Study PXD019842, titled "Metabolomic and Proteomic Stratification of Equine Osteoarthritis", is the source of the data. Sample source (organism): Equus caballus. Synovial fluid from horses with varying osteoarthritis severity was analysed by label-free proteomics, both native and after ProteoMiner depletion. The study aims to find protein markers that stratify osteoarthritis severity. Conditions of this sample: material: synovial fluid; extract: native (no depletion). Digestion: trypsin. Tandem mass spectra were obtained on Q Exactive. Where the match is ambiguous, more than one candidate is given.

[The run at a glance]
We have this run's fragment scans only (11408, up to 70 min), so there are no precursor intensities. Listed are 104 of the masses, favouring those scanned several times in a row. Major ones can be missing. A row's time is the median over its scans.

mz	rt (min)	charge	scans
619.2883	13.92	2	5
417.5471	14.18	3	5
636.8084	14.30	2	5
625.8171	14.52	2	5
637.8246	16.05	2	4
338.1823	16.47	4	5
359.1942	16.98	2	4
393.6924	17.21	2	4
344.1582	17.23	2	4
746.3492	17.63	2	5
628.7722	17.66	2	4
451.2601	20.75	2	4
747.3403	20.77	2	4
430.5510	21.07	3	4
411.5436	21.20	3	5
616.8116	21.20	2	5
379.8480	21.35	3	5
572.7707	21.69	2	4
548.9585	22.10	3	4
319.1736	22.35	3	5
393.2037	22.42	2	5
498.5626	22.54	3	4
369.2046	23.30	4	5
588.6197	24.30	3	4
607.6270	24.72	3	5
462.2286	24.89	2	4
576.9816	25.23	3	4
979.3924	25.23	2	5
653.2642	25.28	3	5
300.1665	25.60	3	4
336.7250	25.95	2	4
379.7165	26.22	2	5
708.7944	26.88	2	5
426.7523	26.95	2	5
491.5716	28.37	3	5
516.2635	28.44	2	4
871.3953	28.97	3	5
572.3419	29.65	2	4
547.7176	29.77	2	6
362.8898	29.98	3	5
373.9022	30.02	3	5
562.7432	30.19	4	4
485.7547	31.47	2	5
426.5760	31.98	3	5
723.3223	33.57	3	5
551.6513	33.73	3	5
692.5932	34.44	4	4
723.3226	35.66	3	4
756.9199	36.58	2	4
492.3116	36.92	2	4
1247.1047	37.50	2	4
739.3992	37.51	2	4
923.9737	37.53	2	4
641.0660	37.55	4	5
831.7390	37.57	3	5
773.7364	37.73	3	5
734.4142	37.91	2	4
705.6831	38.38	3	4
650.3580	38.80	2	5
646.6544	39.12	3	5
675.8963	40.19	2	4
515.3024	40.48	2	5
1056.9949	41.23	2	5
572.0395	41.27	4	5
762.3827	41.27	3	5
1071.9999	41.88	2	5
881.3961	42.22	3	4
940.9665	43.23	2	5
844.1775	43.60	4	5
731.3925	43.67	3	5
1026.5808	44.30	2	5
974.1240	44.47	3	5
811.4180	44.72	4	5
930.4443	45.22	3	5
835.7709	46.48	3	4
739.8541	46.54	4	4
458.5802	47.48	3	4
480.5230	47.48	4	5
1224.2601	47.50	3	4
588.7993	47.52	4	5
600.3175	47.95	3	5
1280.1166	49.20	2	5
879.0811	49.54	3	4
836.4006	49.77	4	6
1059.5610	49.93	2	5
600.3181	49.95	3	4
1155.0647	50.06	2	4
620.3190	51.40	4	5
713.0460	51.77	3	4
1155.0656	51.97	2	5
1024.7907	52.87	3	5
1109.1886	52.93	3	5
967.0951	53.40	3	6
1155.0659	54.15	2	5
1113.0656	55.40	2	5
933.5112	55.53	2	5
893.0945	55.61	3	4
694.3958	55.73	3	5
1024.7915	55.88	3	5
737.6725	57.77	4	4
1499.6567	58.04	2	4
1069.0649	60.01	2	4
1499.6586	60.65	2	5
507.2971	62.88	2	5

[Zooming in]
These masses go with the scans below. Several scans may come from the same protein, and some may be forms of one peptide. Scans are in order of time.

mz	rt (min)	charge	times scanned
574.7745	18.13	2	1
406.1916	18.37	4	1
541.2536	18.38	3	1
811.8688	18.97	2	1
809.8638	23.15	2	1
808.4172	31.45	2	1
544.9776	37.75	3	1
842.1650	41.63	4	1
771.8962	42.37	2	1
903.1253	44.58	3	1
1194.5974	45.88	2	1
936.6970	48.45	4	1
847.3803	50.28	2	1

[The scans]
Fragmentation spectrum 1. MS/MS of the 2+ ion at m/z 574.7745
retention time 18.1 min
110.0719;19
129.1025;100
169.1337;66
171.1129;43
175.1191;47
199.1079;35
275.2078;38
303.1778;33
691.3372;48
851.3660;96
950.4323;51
Ion assignments: {"y1 +R": 175.1191, "y2 +Q": 303.1778, "y6": 691.3372, "y7 +C(cam)": 851.3660, "y8 +V": 950.4323, "b2 +TP": 199.1079, "a2": 171.1129}
Top candidate: TPVC(cam)TSAEQR, 99%

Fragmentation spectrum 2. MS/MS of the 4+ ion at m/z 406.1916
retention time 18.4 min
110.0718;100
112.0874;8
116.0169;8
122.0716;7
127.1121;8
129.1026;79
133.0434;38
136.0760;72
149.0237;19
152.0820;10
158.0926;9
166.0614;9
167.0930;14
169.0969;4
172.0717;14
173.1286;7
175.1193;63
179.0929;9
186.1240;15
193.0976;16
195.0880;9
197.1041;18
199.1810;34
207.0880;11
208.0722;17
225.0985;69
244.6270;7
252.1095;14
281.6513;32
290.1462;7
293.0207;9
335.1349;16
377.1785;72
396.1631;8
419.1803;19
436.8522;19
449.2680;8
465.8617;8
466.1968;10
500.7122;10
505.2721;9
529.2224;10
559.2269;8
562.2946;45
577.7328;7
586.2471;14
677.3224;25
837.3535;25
Ion assignments: {"y1 +R": 175.1193, "y2 +D": 290.1462, "y3 +S": 377.1785, "y4 +K": 505.2721, "y4+++": 169.0969, "y5 +G": 562.2946, "y5++": 281.6513, "y6 +D": 677.3224, "y7 +C(cam)": 837.3535, "y7++": 419.1803, "y8++ +Y": 500.7122, "y9++ +G": 529.2224, "y10++ +N": 586.2471, "y11+++ +H": 436.8522, "y12+++ +S": 465.8617, "y1-NH3": 158.0926, "y4-NH3++": 244.6270, "y10-NH3++": 577.7328, "a2": 199.1810, "int NG": 172.0717, "int GK": 186.1240, "int SH-CO": 197.1041, "int SH-H2O": 207.0880, "int SH": 225.0985, "int HN": 252.1095, "int NGY": 335.1349, "int SHNG": 396.1631, "Imm-H": 110.0718, "Imm-R-NH3": 112.0874, "Imm-C(cam)": 133.0434, "Imm-Y": 136.0760, "y12+++ isotope": 466.1968}
Top candidate: LISHNGYC(cam)DGKSDR, 99%

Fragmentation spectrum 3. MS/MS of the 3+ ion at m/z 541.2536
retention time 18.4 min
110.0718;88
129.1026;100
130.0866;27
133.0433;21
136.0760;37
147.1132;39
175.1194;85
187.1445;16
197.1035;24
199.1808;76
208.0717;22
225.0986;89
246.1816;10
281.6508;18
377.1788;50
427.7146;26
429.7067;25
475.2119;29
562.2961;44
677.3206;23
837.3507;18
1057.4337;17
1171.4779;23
The same neutral mass as scan 2, in a different charge state and at about the same time. Shared peaks include scan 2's y1, y3, y5, y5++, y6 and y7.
Ion assignments: {"y1 +R": 175.1194, "y3 +SD": 377.1788, "y5 +GK": 562.2961, "y5++": 281.6508, "y6 +D": 677.3206, "y7 +C(cam)": 837.3507, "y9 +GY": 1057.4337, "y10 +N": 1171.4779, "a2": 199.1808, "int SH-CO": 197.1035, "int SH": 225.0986, "Imm-H": 110.0718, "Imm-C(cam)": 133.0433, "Imm-Y": 136.0760}
Top candidate: LISHNGYC(cam)DGKSDR, 99%

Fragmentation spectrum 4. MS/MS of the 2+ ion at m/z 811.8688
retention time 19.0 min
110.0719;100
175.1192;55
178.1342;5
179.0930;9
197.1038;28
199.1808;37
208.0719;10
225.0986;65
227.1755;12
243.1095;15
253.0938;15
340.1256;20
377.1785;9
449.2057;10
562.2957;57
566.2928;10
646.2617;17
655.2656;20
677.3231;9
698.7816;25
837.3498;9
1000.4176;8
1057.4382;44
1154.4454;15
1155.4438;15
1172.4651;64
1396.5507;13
Relative to scan 3, the neutral mass is about 0.98 Da heavier. Shared peaks include scan 3's y1, y3, y5, y6, y7 and y9. Moved by the same mass: scan 3's y10 to 1172.4651.
Ion assignments: {"y1 +R": 175.1192, "y3 +SD": 377.1785, "y5 +GK": 562.2957, "y6 +D": 677.3231, "y7 +C(cam)": 837.3498, "y8 +Y": 1000.4176, "y9 +G": 1057.4382, "y10 +N(deam)": 1172.4651, "y11++ +H": 655.2656, "y12 +S": 1396.5507, "y12++": 698.7816, "b2 +LI": 227.1755, "b5 +SHN(deam)": 566.2928, "y10-H2O": 1154.4454, "y10-NH3": 1155.4438, "y11-H2O++": 646.2617, "a2": 199.1808, "int SH-CO": 197.1038, "int SH": 225.0986, "int HN(deam)": 253.0938, "int SHN(deam)": 340.1256, "Imm-H": 110.0719}
Top candidate: LISHN(deam)GYC(cam)DGKSDR, 99%

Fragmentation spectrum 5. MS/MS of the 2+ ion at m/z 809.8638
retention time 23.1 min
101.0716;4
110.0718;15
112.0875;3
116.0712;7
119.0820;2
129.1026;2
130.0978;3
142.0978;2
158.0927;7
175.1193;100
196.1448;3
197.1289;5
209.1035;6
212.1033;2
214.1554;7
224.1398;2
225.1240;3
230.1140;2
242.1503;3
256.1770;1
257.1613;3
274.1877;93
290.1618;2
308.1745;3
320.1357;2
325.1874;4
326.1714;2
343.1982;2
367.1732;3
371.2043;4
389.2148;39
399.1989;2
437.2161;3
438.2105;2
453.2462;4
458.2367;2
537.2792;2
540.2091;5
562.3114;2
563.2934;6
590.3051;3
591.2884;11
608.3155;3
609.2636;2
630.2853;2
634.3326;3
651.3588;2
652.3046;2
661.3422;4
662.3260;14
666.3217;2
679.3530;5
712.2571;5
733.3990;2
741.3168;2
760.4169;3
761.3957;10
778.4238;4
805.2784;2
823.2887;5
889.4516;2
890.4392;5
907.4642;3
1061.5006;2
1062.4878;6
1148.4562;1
Ion assignments: {"y1 +R": 175.1193, "y2 +V": 274.1877, "y3 +D": 389.2148, "y4 +C(triox)": 540.2091, "y6 +GD": 712.2571, "y10": 1148.4562, "b2 +QL": 242.1503, "b3 +T": 343.1982, "b5 +QH": 608.3155, "b6 +A": 679.3530, "b7 +V": 778.4238, "b8 +E": 907.4642, "y1-NH3": 158.0927, "y2-H2O": 256.1770, "y2-NH3": 257.1613, "y3-H2O": 371.2043, "y7-H2O": 823.2887, "b2-H2O": 224.1398, "b2-NH3": 225.1240, "b3-H2O": 325.1874, "b3-NH3": 326.1714, "b4-H2O": 453.2462, "b5-H2O": 590.3051, "b5-NH3": 591.2884, "b6-H2O": 661.3422, "b6-NH3": 662.3260, "b7-H2O": 760.4169, "b7-NH3": 761.3957, "b8-H2O": 889.4516, "b8-NH3": 890.4392, "b10-H2O": 1061.5006, "b10-NH3": 1062.4878, "a1": 101.0716, "a2": 214.1554, "a6": 651.3588, "int HA": 209.1035, "int TQ-H2O": 212.1033, "int TQ": 230.1140, "int HAV": 308.1745, "int TQH": 367.1732, "int HAVE": 437.2161, "int TQHA": 438.2105, "Imm-H": 110.0718, "Imm-R-NH3": 112.0875}
Top candidate: QLTQHAVEGDC(triox)DVR, 90%

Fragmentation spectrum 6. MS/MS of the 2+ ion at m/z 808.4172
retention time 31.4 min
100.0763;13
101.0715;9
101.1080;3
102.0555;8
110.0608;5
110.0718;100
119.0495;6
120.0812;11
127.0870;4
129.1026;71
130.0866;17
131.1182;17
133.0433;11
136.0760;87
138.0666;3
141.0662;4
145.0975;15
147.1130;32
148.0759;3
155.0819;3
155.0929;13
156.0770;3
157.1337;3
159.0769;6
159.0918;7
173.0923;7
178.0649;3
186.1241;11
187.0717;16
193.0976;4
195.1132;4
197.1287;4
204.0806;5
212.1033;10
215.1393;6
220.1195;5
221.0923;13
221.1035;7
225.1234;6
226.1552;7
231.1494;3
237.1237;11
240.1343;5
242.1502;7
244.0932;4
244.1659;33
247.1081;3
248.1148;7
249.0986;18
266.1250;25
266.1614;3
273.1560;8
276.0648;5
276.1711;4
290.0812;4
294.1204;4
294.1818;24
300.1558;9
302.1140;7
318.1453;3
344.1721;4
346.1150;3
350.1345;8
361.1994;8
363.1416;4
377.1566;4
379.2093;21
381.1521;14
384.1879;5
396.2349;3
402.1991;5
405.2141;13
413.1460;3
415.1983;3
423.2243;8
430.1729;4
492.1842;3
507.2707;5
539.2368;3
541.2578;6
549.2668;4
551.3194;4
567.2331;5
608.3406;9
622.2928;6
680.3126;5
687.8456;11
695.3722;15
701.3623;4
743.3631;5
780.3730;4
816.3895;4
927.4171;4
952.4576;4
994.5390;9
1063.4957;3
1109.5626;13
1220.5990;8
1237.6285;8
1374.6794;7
Ion assignments: {"y1 +K": 147.1130, "y2 +F": 294.1818, "y3 +E": 423.2243, "y4 +K": 551.3194, "y5 +G": 608.3406, "y6 +S": 695.3722, "y8 +WL": 994.5390, "y9 +D": 1109.5626, "y10 +Q": 1237.6285, "y11 +H": 1374.6794, "y11++": 687.8456, "b2 +IQ": 242.1502, "b3 +H": 379.2093, "b4 +Q": 507.2707, "b5 +D": 622.2928, "y1-H2O": 129.1026, "y1-NH3": 130.0866, "y2-H2O": 276.1711, "y3-H2O": 405.2141, "y10-NH3": 1220.5990, "y12-NH3++": 743.3631, "b2-NH3": 225.1234, "b3-H2O": 361.1994, "int SGK": 273.1560, "int HQD": 381.1521, "int SGKE": 402.1991, "int DWL": 415.1983, "int QDW": 430.1729, "int HQDW": 567.2331, "Imm-Q": 101.0715, "Imm-K": 101.1080, "Imm-E": 102.0555, "Imm-H": 110.0718, "Imm-F": 120.0812, "Imm-W": 159.0918}
Top candidate: IQHQDWLSGKEFK, 99%

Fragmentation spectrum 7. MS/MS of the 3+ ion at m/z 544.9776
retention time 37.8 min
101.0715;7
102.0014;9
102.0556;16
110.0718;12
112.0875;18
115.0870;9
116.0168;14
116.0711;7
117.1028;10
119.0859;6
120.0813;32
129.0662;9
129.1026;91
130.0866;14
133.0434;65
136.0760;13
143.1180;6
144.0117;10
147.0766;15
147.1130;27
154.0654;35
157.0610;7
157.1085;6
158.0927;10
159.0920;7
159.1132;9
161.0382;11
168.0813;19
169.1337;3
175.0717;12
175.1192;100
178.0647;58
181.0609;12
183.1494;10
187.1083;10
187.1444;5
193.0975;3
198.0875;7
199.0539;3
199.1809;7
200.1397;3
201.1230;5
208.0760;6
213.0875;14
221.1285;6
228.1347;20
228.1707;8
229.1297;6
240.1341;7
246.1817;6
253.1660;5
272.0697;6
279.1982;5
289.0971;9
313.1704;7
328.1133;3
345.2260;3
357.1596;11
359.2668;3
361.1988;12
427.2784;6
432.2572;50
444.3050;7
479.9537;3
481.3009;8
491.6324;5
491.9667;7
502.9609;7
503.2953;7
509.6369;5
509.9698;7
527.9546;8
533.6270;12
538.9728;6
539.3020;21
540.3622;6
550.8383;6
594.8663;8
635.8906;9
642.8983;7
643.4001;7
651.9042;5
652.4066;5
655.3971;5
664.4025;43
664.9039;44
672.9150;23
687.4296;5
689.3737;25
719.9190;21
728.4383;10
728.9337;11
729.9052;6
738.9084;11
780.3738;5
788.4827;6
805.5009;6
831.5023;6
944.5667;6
Ion assignments: {"y1 +R": 175.1192, "y3 +LR": 444.3050, "y4++ +L": 279.1982, "y6 +TF": 805.5009, "y8++ +GV": 481.3009, "y12++": 672.9150, "y13+++ +Q": 491.6324, "b2 +C(cam)Q": 289.0971, "b13++": 729.9052, "y1-H2O": 157.1085, "y1-NH3": 158.0927, "y3-NH3": 427.2784, "y4-NH3": 540.3622, "y5-NH3": 687.4296, "y6-NH3": 788.4827, "y8-NH3": 944.5667, "y9-NH3++": 550.8383, "y11-NH3++": 635.8906, "y12-NH3++": 664.4025, "y13-NH3++": 728.4383, "b2-NH3": 272.0697, "a1": 133.0434, "prec-H2O+++": 538.9728, "prec-NH3+++": 539.3020, "int GGL": 228.1347, "Imm-Q": 101.0715, "Imm-R-NH3": 112.0875, "Imm-F": 120.0813, "y13+++ isotope": 491.9667, "y12-NH3++ isotope": 664.9039, "y13-NH3++ isotope": 728.9337}
Top candidate: C(cam)QGGLRGVTFLLRR, 90%

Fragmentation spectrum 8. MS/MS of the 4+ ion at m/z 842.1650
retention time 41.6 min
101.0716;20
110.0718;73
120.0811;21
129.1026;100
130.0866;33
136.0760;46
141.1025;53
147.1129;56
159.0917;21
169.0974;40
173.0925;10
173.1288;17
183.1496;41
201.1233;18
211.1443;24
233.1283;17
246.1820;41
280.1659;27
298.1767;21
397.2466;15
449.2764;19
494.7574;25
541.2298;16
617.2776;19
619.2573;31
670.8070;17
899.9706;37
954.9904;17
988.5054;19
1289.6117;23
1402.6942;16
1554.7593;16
Ion assignments: {"y1 +K": 147.1129, "y2 +V": 246.1820, "y8": 988.5054, "y8++": 494.7574, "y10 +WD": 1289.6117, "y11 +L": 1402.6942, "y15++": 899.9706, "b2 +AP": 169.0974, "b9++": 541.2298, "y1-H2O": 129.1026, "y1-NH3": 130.0866, "y16-H2O++": 954.9904, "b11-H2O++": 619.2573, "a2": 141.1025, "int SL-CO": 173.1288, "int PL-CO": 183.1496, "int SL": 201.1233, "int PL": 211.1443, "int PLS-H2O": 280.1659, "int PLS": 298.1767, "int PLSV": 397.2466, "Imm-Q": 101.0716, "Imm-H": 110.0718, "Imm-Y": 136.0760, "Imm-W": 159.0917}
Top candidate: APYSC(cam)HVEHSSLAQPLSVLWDERQEAEVK, 90%

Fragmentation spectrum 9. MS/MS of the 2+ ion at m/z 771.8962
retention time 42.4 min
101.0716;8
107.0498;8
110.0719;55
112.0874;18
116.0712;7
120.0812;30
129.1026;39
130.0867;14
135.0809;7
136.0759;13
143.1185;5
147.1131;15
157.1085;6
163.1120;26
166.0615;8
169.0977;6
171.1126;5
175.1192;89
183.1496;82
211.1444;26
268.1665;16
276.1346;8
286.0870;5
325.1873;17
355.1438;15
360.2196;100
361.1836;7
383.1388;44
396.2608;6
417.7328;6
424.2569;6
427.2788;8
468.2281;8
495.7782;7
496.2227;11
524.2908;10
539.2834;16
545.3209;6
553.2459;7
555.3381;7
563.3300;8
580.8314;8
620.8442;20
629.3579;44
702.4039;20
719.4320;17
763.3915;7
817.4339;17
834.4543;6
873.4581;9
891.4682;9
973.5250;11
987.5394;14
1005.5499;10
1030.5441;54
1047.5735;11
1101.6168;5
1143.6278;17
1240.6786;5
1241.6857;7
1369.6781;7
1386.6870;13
Ion assignments: {"y1 +R": 175.1192, "y5": 719.4320, "y6 +D": 834.4543, "y8++ +GV": 495.7782, "y9 +G": 1047.5735, "y9++": 524.2908, "y10++ +L": 580.8314, "y11++ +P": 629.3579, "b3 +C(pyrocam)AA": 286.0870, "b4 +P": 383.1388, "b5 +L": 496.2227, "b6 +G": 553.2459, "y1-H2O": 157.1085, "y3-NH3": 427.2788, "y4-NH3": 555.3381, "y5-NH3": 702.4039, "y6-NH3": 817.4339, "y8-NH3": 973.5250, "y9-NH3": 1030.5441, "y10-NH3": 1143.6278, "y11-NH3": 1240.6786, "y11-NH3++": 620.8442, "a4": 355.1438, "a5": 468.2281, "int LG-CO": 143.1185, "int AP": 169.0977, "int LG": 171.1126, "int PL-CO": 183.1496, "int PL": 211.1444, "int PLG": 268.1665, "int FQ": 276.1346, "int PLGG": 325.1873, "int PLGGV": 424.2569, "int PLGGVD": 539.2834, "int FQLR": 545.3209, "Imm-Q": 101.0716, "Imm-R-NH3": 112.0874, "Imm-F": 120.0812, "y11-NH3 isotope": 1241.6857}
Top candidate: C(pyrocam)AAPLGGVDFQLRR, 70%

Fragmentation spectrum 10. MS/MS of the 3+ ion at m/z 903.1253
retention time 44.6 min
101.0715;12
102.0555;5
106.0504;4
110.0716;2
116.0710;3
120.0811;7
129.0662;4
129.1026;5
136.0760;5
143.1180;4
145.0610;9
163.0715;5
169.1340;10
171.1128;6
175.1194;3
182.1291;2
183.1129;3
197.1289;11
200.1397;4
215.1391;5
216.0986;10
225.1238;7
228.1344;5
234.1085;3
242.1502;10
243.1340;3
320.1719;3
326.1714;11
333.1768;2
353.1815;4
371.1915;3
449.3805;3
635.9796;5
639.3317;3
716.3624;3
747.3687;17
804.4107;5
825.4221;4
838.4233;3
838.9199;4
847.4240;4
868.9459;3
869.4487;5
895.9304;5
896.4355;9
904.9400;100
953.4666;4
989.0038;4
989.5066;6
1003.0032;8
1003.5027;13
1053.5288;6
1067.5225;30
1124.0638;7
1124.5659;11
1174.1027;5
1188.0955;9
Ion assignments: {"y1 +S": 106.0504, "y2 +G": 163.0715, "y3 +A": 234.1085, "y4 +V": 333.1768, "b2 +YR": 320.1719, "b10++": 639.3317, "b12++ +SE": 747.3687, "b14++ +LS": 847.4240, "b15++ +D": 904.9400, "b16++ +P": 953.4666, "b17++ +V": 1003.0032, "b18++ +E": 1067.5225, "b19++ +L": 1124.0638, "b20++ +Q": 1188.0955, "y2-H2O": 145.0610, "y3-H2O": 216.0986, "b5-NH3": 716.3624, "b14-H2O++": 838.4233, "b14-NH3++": 838.9199, "b15-H2O++": 895.9304, "b15-NH3++": 896.4355, "int AG": 129.0662, "int VA-CO": 143.1180, "int PV-CO": 169.1340, "int VA": 171.1128, "int PV": 197.1289, "int QV-CO": 200.1397, "int EL-CO": 215.1391, "int EL-H2O": 225.1238, "int QV": 228.1344, "int LQ": 242.1502, "int EL": 243.1340, "int PVE": 326.1714, "int ELQ-H2O": 353.1815, "int ELQ": 371.1915, "Imm-Q": 101.0715, "Imm-E": 102.0555, "Imm-F": 120.0811, "Imm-Y": 136.0760, "b17++ isotope": 1003.5027, "b19++ isotope": 1124.5659}
Top candidate: YRAWRPTAFQSELSDPVELQVAGS, 99%

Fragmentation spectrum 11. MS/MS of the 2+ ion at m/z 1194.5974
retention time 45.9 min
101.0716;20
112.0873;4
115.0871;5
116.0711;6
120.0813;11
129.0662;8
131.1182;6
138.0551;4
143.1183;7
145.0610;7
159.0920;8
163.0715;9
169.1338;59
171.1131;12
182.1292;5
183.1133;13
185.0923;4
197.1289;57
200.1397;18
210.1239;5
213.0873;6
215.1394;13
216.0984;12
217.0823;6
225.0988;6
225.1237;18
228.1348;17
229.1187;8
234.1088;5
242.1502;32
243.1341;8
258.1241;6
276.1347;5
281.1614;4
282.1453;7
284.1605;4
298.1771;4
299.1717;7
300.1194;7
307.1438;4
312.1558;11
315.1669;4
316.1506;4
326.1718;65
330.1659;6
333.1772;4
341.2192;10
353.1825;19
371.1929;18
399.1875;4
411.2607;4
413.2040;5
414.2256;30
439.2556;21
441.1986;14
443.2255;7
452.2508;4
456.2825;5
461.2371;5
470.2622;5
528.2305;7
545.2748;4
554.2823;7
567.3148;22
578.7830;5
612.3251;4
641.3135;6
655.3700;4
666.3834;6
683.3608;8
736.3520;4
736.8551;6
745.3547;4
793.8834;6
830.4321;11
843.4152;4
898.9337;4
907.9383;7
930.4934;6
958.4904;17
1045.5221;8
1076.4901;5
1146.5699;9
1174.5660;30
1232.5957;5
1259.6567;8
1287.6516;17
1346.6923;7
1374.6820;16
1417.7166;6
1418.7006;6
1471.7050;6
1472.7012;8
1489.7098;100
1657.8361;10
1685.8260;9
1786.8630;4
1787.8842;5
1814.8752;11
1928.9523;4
Against scan 10, the neutral mass is about 319.17 Da lighter. Shared peaks include that scan's y2, y3 and y4. Shifted by that mass, divided by the ion's charge: that scan's b15++ to 745.3547 (b13++ here), b16++ to 793.8834 (b14++ here), b17++ to 843.4152 (b15++ here), b18++ to 907.9383 (b16++ here).
Ion assignments: {"y2 +GS": 163.0715, "y3 +A": 234.1088, "y4 +V": 333.1772, "y5 +Q": 461.2371, "b2 +AW": 258.1241, "b3 +R": 414.2256, "b5 +PT": 612.3251, "b6 +A": 683.3608, "b7 +F": 830.4321, "b8 +Q": 958.4904, "b9 +S": 1045.5221, "b10 +E": 1174.5660, "b11 +L": 1287.6516, "b12 +S": 1374.6820, "b13 +D": 1489.7098, "b13++": 745.3547, "b14++ +P": 793.8834, "b15 +V": 1685.8260, "b15++": 843.4152, "b16 +E": 1814.8752, "b16++": 907.9383, "y2-H2O": 145.0610, "y3-H2O": 216.0984, "y4-H2O": 315.1669, "y5-H2O": 443.2255, "b13-H2O": 1471.7050, "b13-H2O++": 736.3520, "b16-H2O++": 898.9337, "a6": 655.3700, "a8": 930.4934, "a10": 1146.5699, "a11": 1259.6567, "a12": 1346.6923, "a15": 1657.8361, "int VAG": 228.1348, "int QVA": 299.1717, "int SDP": 300.1194, "int DPV": 312.1558, "int LSD": 316.1506, "int PVE": 326.1718, "int SEL": 330.1659, "int LQV": 341.2192, "int ELQ-H2O": 353.1825, "int ELQ": 371.1929, "int SDPV": 399.1875, "int LSDP": 413.2040, "int PVEL": 439.2556, "int DPVE": 441.1986, "int VELQ": 470.2622, "int PTAFQ": 545.2748, "int PVELQ": 567.3148, "int PVELQV": 666.3834, "Imm-Q": 101.0716, "Imm-R-NH3": 112.0873, "Imm-F": 120.0813, "Imm-W": 159.0920, "b13-H2O++ isotope": 736.8551, "b13-H2O isotope": 1472.7012}
Top candidate: AWRPTAFQSELSDPVELQVAGS, 99%

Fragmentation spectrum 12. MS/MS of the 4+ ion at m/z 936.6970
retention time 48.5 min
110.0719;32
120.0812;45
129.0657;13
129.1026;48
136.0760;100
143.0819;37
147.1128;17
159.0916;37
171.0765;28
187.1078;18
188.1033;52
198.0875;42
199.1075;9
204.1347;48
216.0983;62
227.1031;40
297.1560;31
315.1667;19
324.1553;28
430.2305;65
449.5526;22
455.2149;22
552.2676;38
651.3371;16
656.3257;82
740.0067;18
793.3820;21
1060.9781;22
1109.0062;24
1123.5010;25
Ion assignments: {"y1 +K": 147.1128, "y2 +G": 204.1347, "y4 +PE": 430.2305, "y6 +PE": 656.3257, "y7 +H": 793.3820, "y10 +SNE": 1123.5010, "y19++": 1109.0062, "b2 +NT": 216.0983, "b3 +V": 315.1667, "y1-H2O": 129.1026, "y2-NH3": 187.1078, "b2-H2O": 198.0875, "b3-H2O": 297.1560, "a2": 188.1033, "int PE-CO": 199.1075, "int PE": 227.1031, "int PPE": 324.1553, "int PEID": 455.2149, "int PPEID": 552.2676, "int PPEIDV": 651.3371, "Imm-H": 110.0719, "Imm-F": 120.0812, "Imm-Y": 136.0760, "Imm-W": 159.0916}
Top candidate: NTVSVTC(cam)LVKDFYPPEIDVEWQSNEHPEPEGK, 90%

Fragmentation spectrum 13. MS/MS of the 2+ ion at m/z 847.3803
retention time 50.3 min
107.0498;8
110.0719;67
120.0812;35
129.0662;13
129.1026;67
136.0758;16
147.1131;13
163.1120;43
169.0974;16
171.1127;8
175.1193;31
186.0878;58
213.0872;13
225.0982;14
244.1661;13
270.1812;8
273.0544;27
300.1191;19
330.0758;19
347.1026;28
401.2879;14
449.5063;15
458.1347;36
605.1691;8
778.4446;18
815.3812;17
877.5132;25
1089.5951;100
Ion assignments: {"y1 +R": 175.1193, "y3 +LL": 401.2879, "y6 +TFE": 778.4446, "y7 +V": 877.5132, "y9 +PD": 1089.5951, "b2 +C(pyrocam)E": 273.0544, "b3 +G": 330.0758, "b4 +Q": 458.1347, "b5 +M(ox)": 605.1691, "prec-CH4SO++": 815.3812, "int GQ": 186.0878, "int PD": 213.0872, "Imm-F": 120.0812}
Top candidate: C(pyrocam)EGQM(ox)PDVTFELLR, 75%

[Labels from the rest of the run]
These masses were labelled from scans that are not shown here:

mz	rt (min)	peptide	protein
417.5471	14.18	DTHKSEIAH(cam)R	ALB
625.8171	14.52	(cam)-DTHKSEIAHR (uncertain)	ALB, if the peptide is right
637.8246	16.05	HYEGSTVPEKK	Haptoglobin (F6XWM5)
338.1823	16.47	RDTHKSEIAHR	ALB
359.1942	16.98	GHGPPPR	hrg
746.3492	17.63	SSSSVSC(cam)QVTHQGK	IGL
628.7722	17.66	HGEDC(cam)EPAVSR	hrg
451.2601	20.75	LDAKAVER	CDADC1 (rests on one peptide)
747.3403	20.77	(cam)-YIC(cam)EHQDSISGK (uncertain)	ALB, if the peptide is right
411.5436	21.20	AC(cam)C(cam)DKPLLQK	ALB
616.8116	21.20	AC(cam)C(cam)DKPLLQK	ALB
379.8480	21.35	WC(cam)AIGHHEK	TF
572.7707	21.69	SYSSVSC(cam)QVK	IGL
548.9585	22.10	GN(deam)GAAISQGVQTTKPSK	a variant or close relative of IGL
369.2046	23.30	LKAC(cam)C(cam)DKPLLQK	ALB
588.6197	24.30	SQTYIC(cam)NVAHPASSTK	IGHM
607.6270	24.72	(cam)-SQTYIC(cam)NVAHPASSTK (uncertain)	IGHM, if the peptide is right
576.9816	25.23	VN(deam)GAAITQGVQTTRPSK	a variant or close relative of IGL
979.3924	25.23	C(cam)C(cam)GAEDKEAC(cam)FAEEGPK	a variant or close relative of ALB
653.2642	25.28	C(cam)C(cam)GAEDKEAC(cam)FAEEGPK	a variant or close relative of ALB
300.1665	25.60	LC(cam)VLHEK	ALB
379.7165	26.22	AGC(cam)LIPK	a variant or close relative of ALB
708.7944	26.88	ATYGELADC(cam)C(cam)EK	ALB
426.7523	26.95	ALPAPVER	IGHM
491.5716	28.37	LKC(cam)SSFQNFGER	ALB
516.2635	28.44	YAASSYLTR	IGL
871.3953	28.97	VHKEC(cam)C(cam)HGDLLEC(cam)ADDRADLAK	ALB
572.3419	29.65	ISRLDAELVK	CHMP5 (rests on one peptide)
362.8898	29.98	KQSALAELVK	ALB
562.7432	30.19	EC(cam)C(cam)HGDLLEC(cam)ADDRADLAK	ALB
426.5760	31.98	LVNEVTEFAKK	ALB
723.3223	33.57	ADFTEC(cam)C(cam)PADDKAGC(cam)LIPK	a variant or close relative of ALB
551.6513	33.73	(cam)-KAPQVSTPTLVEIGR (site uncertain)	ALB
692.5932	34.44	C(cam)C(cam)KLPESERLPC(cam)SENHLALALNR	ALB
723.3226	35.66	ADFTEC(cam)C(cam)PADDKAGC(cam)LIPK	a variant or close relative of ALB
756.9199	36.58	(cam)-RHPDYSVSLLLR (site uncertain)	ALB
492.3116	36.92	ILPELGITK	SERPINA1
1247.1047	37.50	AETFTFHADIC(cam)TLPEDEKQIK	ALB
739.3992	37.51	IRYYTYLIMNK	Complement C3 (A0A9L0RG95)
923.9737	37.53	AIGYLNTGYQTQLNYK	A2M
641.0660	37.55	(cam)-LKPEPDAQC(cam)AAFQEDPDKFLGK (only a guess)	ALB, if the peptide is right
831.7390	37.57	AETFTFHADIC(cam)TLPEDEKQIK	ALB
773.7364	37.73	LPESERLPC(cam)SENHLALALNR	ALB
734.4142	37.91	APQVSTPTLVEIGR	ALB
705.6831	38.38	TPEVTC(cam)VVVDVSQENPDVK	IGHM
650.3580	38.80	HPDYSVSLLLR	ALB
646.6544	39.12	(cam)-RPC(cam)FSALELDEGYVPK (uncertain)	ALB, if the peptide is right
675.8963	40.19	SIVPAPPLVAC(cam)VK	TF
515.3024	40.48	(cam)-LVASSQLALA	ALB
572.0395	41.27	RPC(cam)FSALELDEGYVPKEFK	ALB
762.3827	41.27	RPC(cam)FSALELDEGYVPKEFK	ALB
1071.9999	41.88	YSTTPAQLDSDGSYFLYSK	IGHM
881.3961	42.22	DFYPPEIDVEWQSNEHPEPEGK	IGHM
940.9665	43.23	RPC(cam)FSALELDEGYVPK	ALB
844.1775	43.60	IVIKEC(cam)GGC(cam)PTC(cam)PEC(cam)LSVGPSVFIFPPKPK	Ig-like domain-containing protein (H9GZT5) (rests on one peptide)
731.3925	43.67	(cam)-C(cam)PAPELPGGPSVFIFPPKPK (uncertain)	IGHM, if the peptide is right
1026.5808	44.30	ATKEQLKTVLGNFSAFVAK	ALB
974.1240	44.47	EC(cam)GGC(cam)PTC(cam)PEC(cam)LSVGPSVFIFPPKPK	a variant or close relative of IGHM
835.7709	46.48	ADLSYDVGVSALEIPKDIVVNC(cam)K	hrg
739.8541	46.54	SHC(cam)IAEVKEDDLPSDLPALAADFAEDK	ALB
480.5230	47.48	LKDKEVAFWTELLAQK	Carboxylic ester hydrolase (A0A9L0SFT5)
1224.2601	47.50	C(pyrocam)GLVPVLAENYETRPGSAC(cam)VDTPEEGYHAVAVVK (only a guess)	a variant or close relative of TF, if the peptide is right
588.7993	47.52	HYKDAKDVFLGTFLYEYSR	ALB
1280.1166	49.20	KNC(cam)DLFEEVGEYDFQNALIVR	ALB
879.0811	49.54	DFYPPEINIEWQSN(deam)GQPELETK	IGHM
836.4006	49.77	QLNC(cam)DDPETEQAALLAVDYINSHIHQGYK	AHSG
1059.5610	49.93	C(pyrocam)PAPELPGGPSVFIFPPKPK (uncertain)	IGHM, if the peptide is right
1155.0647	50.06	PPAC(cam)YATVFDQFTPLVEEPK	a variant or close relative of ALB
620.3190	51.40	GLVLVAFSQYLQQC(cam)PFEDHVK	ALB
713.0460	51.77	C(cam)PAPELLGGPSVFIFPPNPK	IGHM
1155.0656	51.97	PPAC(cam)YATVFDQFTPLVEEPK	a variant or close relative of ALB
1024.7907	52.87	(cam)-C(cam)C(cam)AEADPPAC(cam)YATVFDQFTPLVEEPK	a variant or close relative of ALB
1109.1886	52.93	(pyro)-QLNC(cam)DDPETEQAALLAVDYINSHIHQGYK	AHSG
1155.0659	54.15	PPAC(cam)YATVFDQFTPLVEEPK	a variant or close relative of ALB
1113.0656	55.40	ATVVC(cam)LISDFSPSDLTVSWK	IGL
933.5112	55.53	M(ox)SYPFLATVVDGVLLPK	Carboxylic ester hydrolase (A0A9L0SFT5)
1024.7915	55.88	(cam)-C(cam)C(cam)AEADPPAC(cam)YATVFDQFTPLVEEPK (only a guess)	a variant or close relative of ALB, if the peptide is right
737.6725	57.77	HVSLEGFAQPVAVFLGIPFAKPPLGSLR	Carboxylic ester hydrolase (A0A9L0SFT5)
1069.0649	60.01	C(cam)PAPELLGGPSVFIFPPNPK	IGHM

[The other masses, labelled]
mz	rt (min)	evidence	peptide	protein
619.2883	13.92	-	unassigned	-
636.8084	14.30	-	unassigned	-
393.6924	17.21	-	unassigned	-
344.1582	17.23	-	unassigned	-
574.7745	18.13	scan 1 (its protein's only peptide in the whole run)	TPVC(cam)TSAEQR	MMRN2 (rests on one peptide)
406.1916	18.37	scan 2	LISHNGYC(cam)DGKSDR	RBP4
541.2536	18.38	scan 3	LISHNGYC(cam)DGKSDR	RBP4
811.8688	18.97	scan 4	LISHN(deam)GYC(cam)DGKSDR	RBP4
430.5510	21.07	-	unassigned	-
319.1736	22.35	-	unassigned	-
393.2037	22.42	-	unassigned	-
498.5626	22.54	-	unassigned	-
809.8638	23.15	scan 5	QLTQHAVEGDC(triox)DVR	AHSG
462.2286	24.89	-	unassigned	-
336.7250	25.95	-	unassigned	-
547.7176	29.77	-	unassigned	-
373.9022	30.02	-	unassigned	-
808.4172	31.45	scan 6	IQHQDWLSGKEFK	IGHM
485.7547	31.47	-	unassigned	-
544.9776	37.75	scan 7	C(cam)QGGLRGVTFLLRR	A1BG
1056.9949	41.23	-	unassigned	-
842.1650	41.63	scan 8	APYSC(cam)HVEHSSLAQPLSVLWDERQEAEVK	AZGP1
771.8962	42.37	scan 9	C(pyrocam)AAPLGGVDFQLRR (uncertain)	A1BG, if the peptide is right
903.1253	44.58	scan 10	YRAWRPTAFQSELSDPVELQVAGS	A1BG
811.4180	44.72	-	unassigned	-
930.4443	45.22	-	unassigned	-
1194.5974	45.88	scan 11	AWRPTAFQSELSDPVELQVAGS	A1BG
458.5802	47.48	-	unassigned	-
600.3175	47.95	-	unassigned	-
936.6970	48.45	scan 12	NTVSVTC(cam)LVKDFYPPEIDVEWQSNEHPEPEGK	IGHM
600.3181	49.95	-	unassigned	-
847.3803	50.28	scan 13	C(pyrocam)EGQM(ox)PDVTFELLR (uncertain)	A1BG, if the peptide is right
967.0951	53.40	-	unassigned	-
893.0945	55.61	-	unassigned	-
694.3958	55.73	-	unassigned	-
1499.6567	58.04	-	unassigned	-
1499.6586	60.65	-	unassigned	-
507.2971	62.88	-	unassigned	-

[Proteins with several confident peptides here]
- Scans 6 and 12: 2 peptides of Immunoglobulin heavy constant mu (IGHM, H9GZQ9). These scans cover residues 315-327 and 368-399 of its 525 residues.
- Scans 7, 10 and 11: 3 peptides of Alpha-1-B glycoprotein (A1BG, F6VJR6). These scans cover residues 142-155 and 483-506 of its 506 residues. Scans 9 and 13 may belong here too.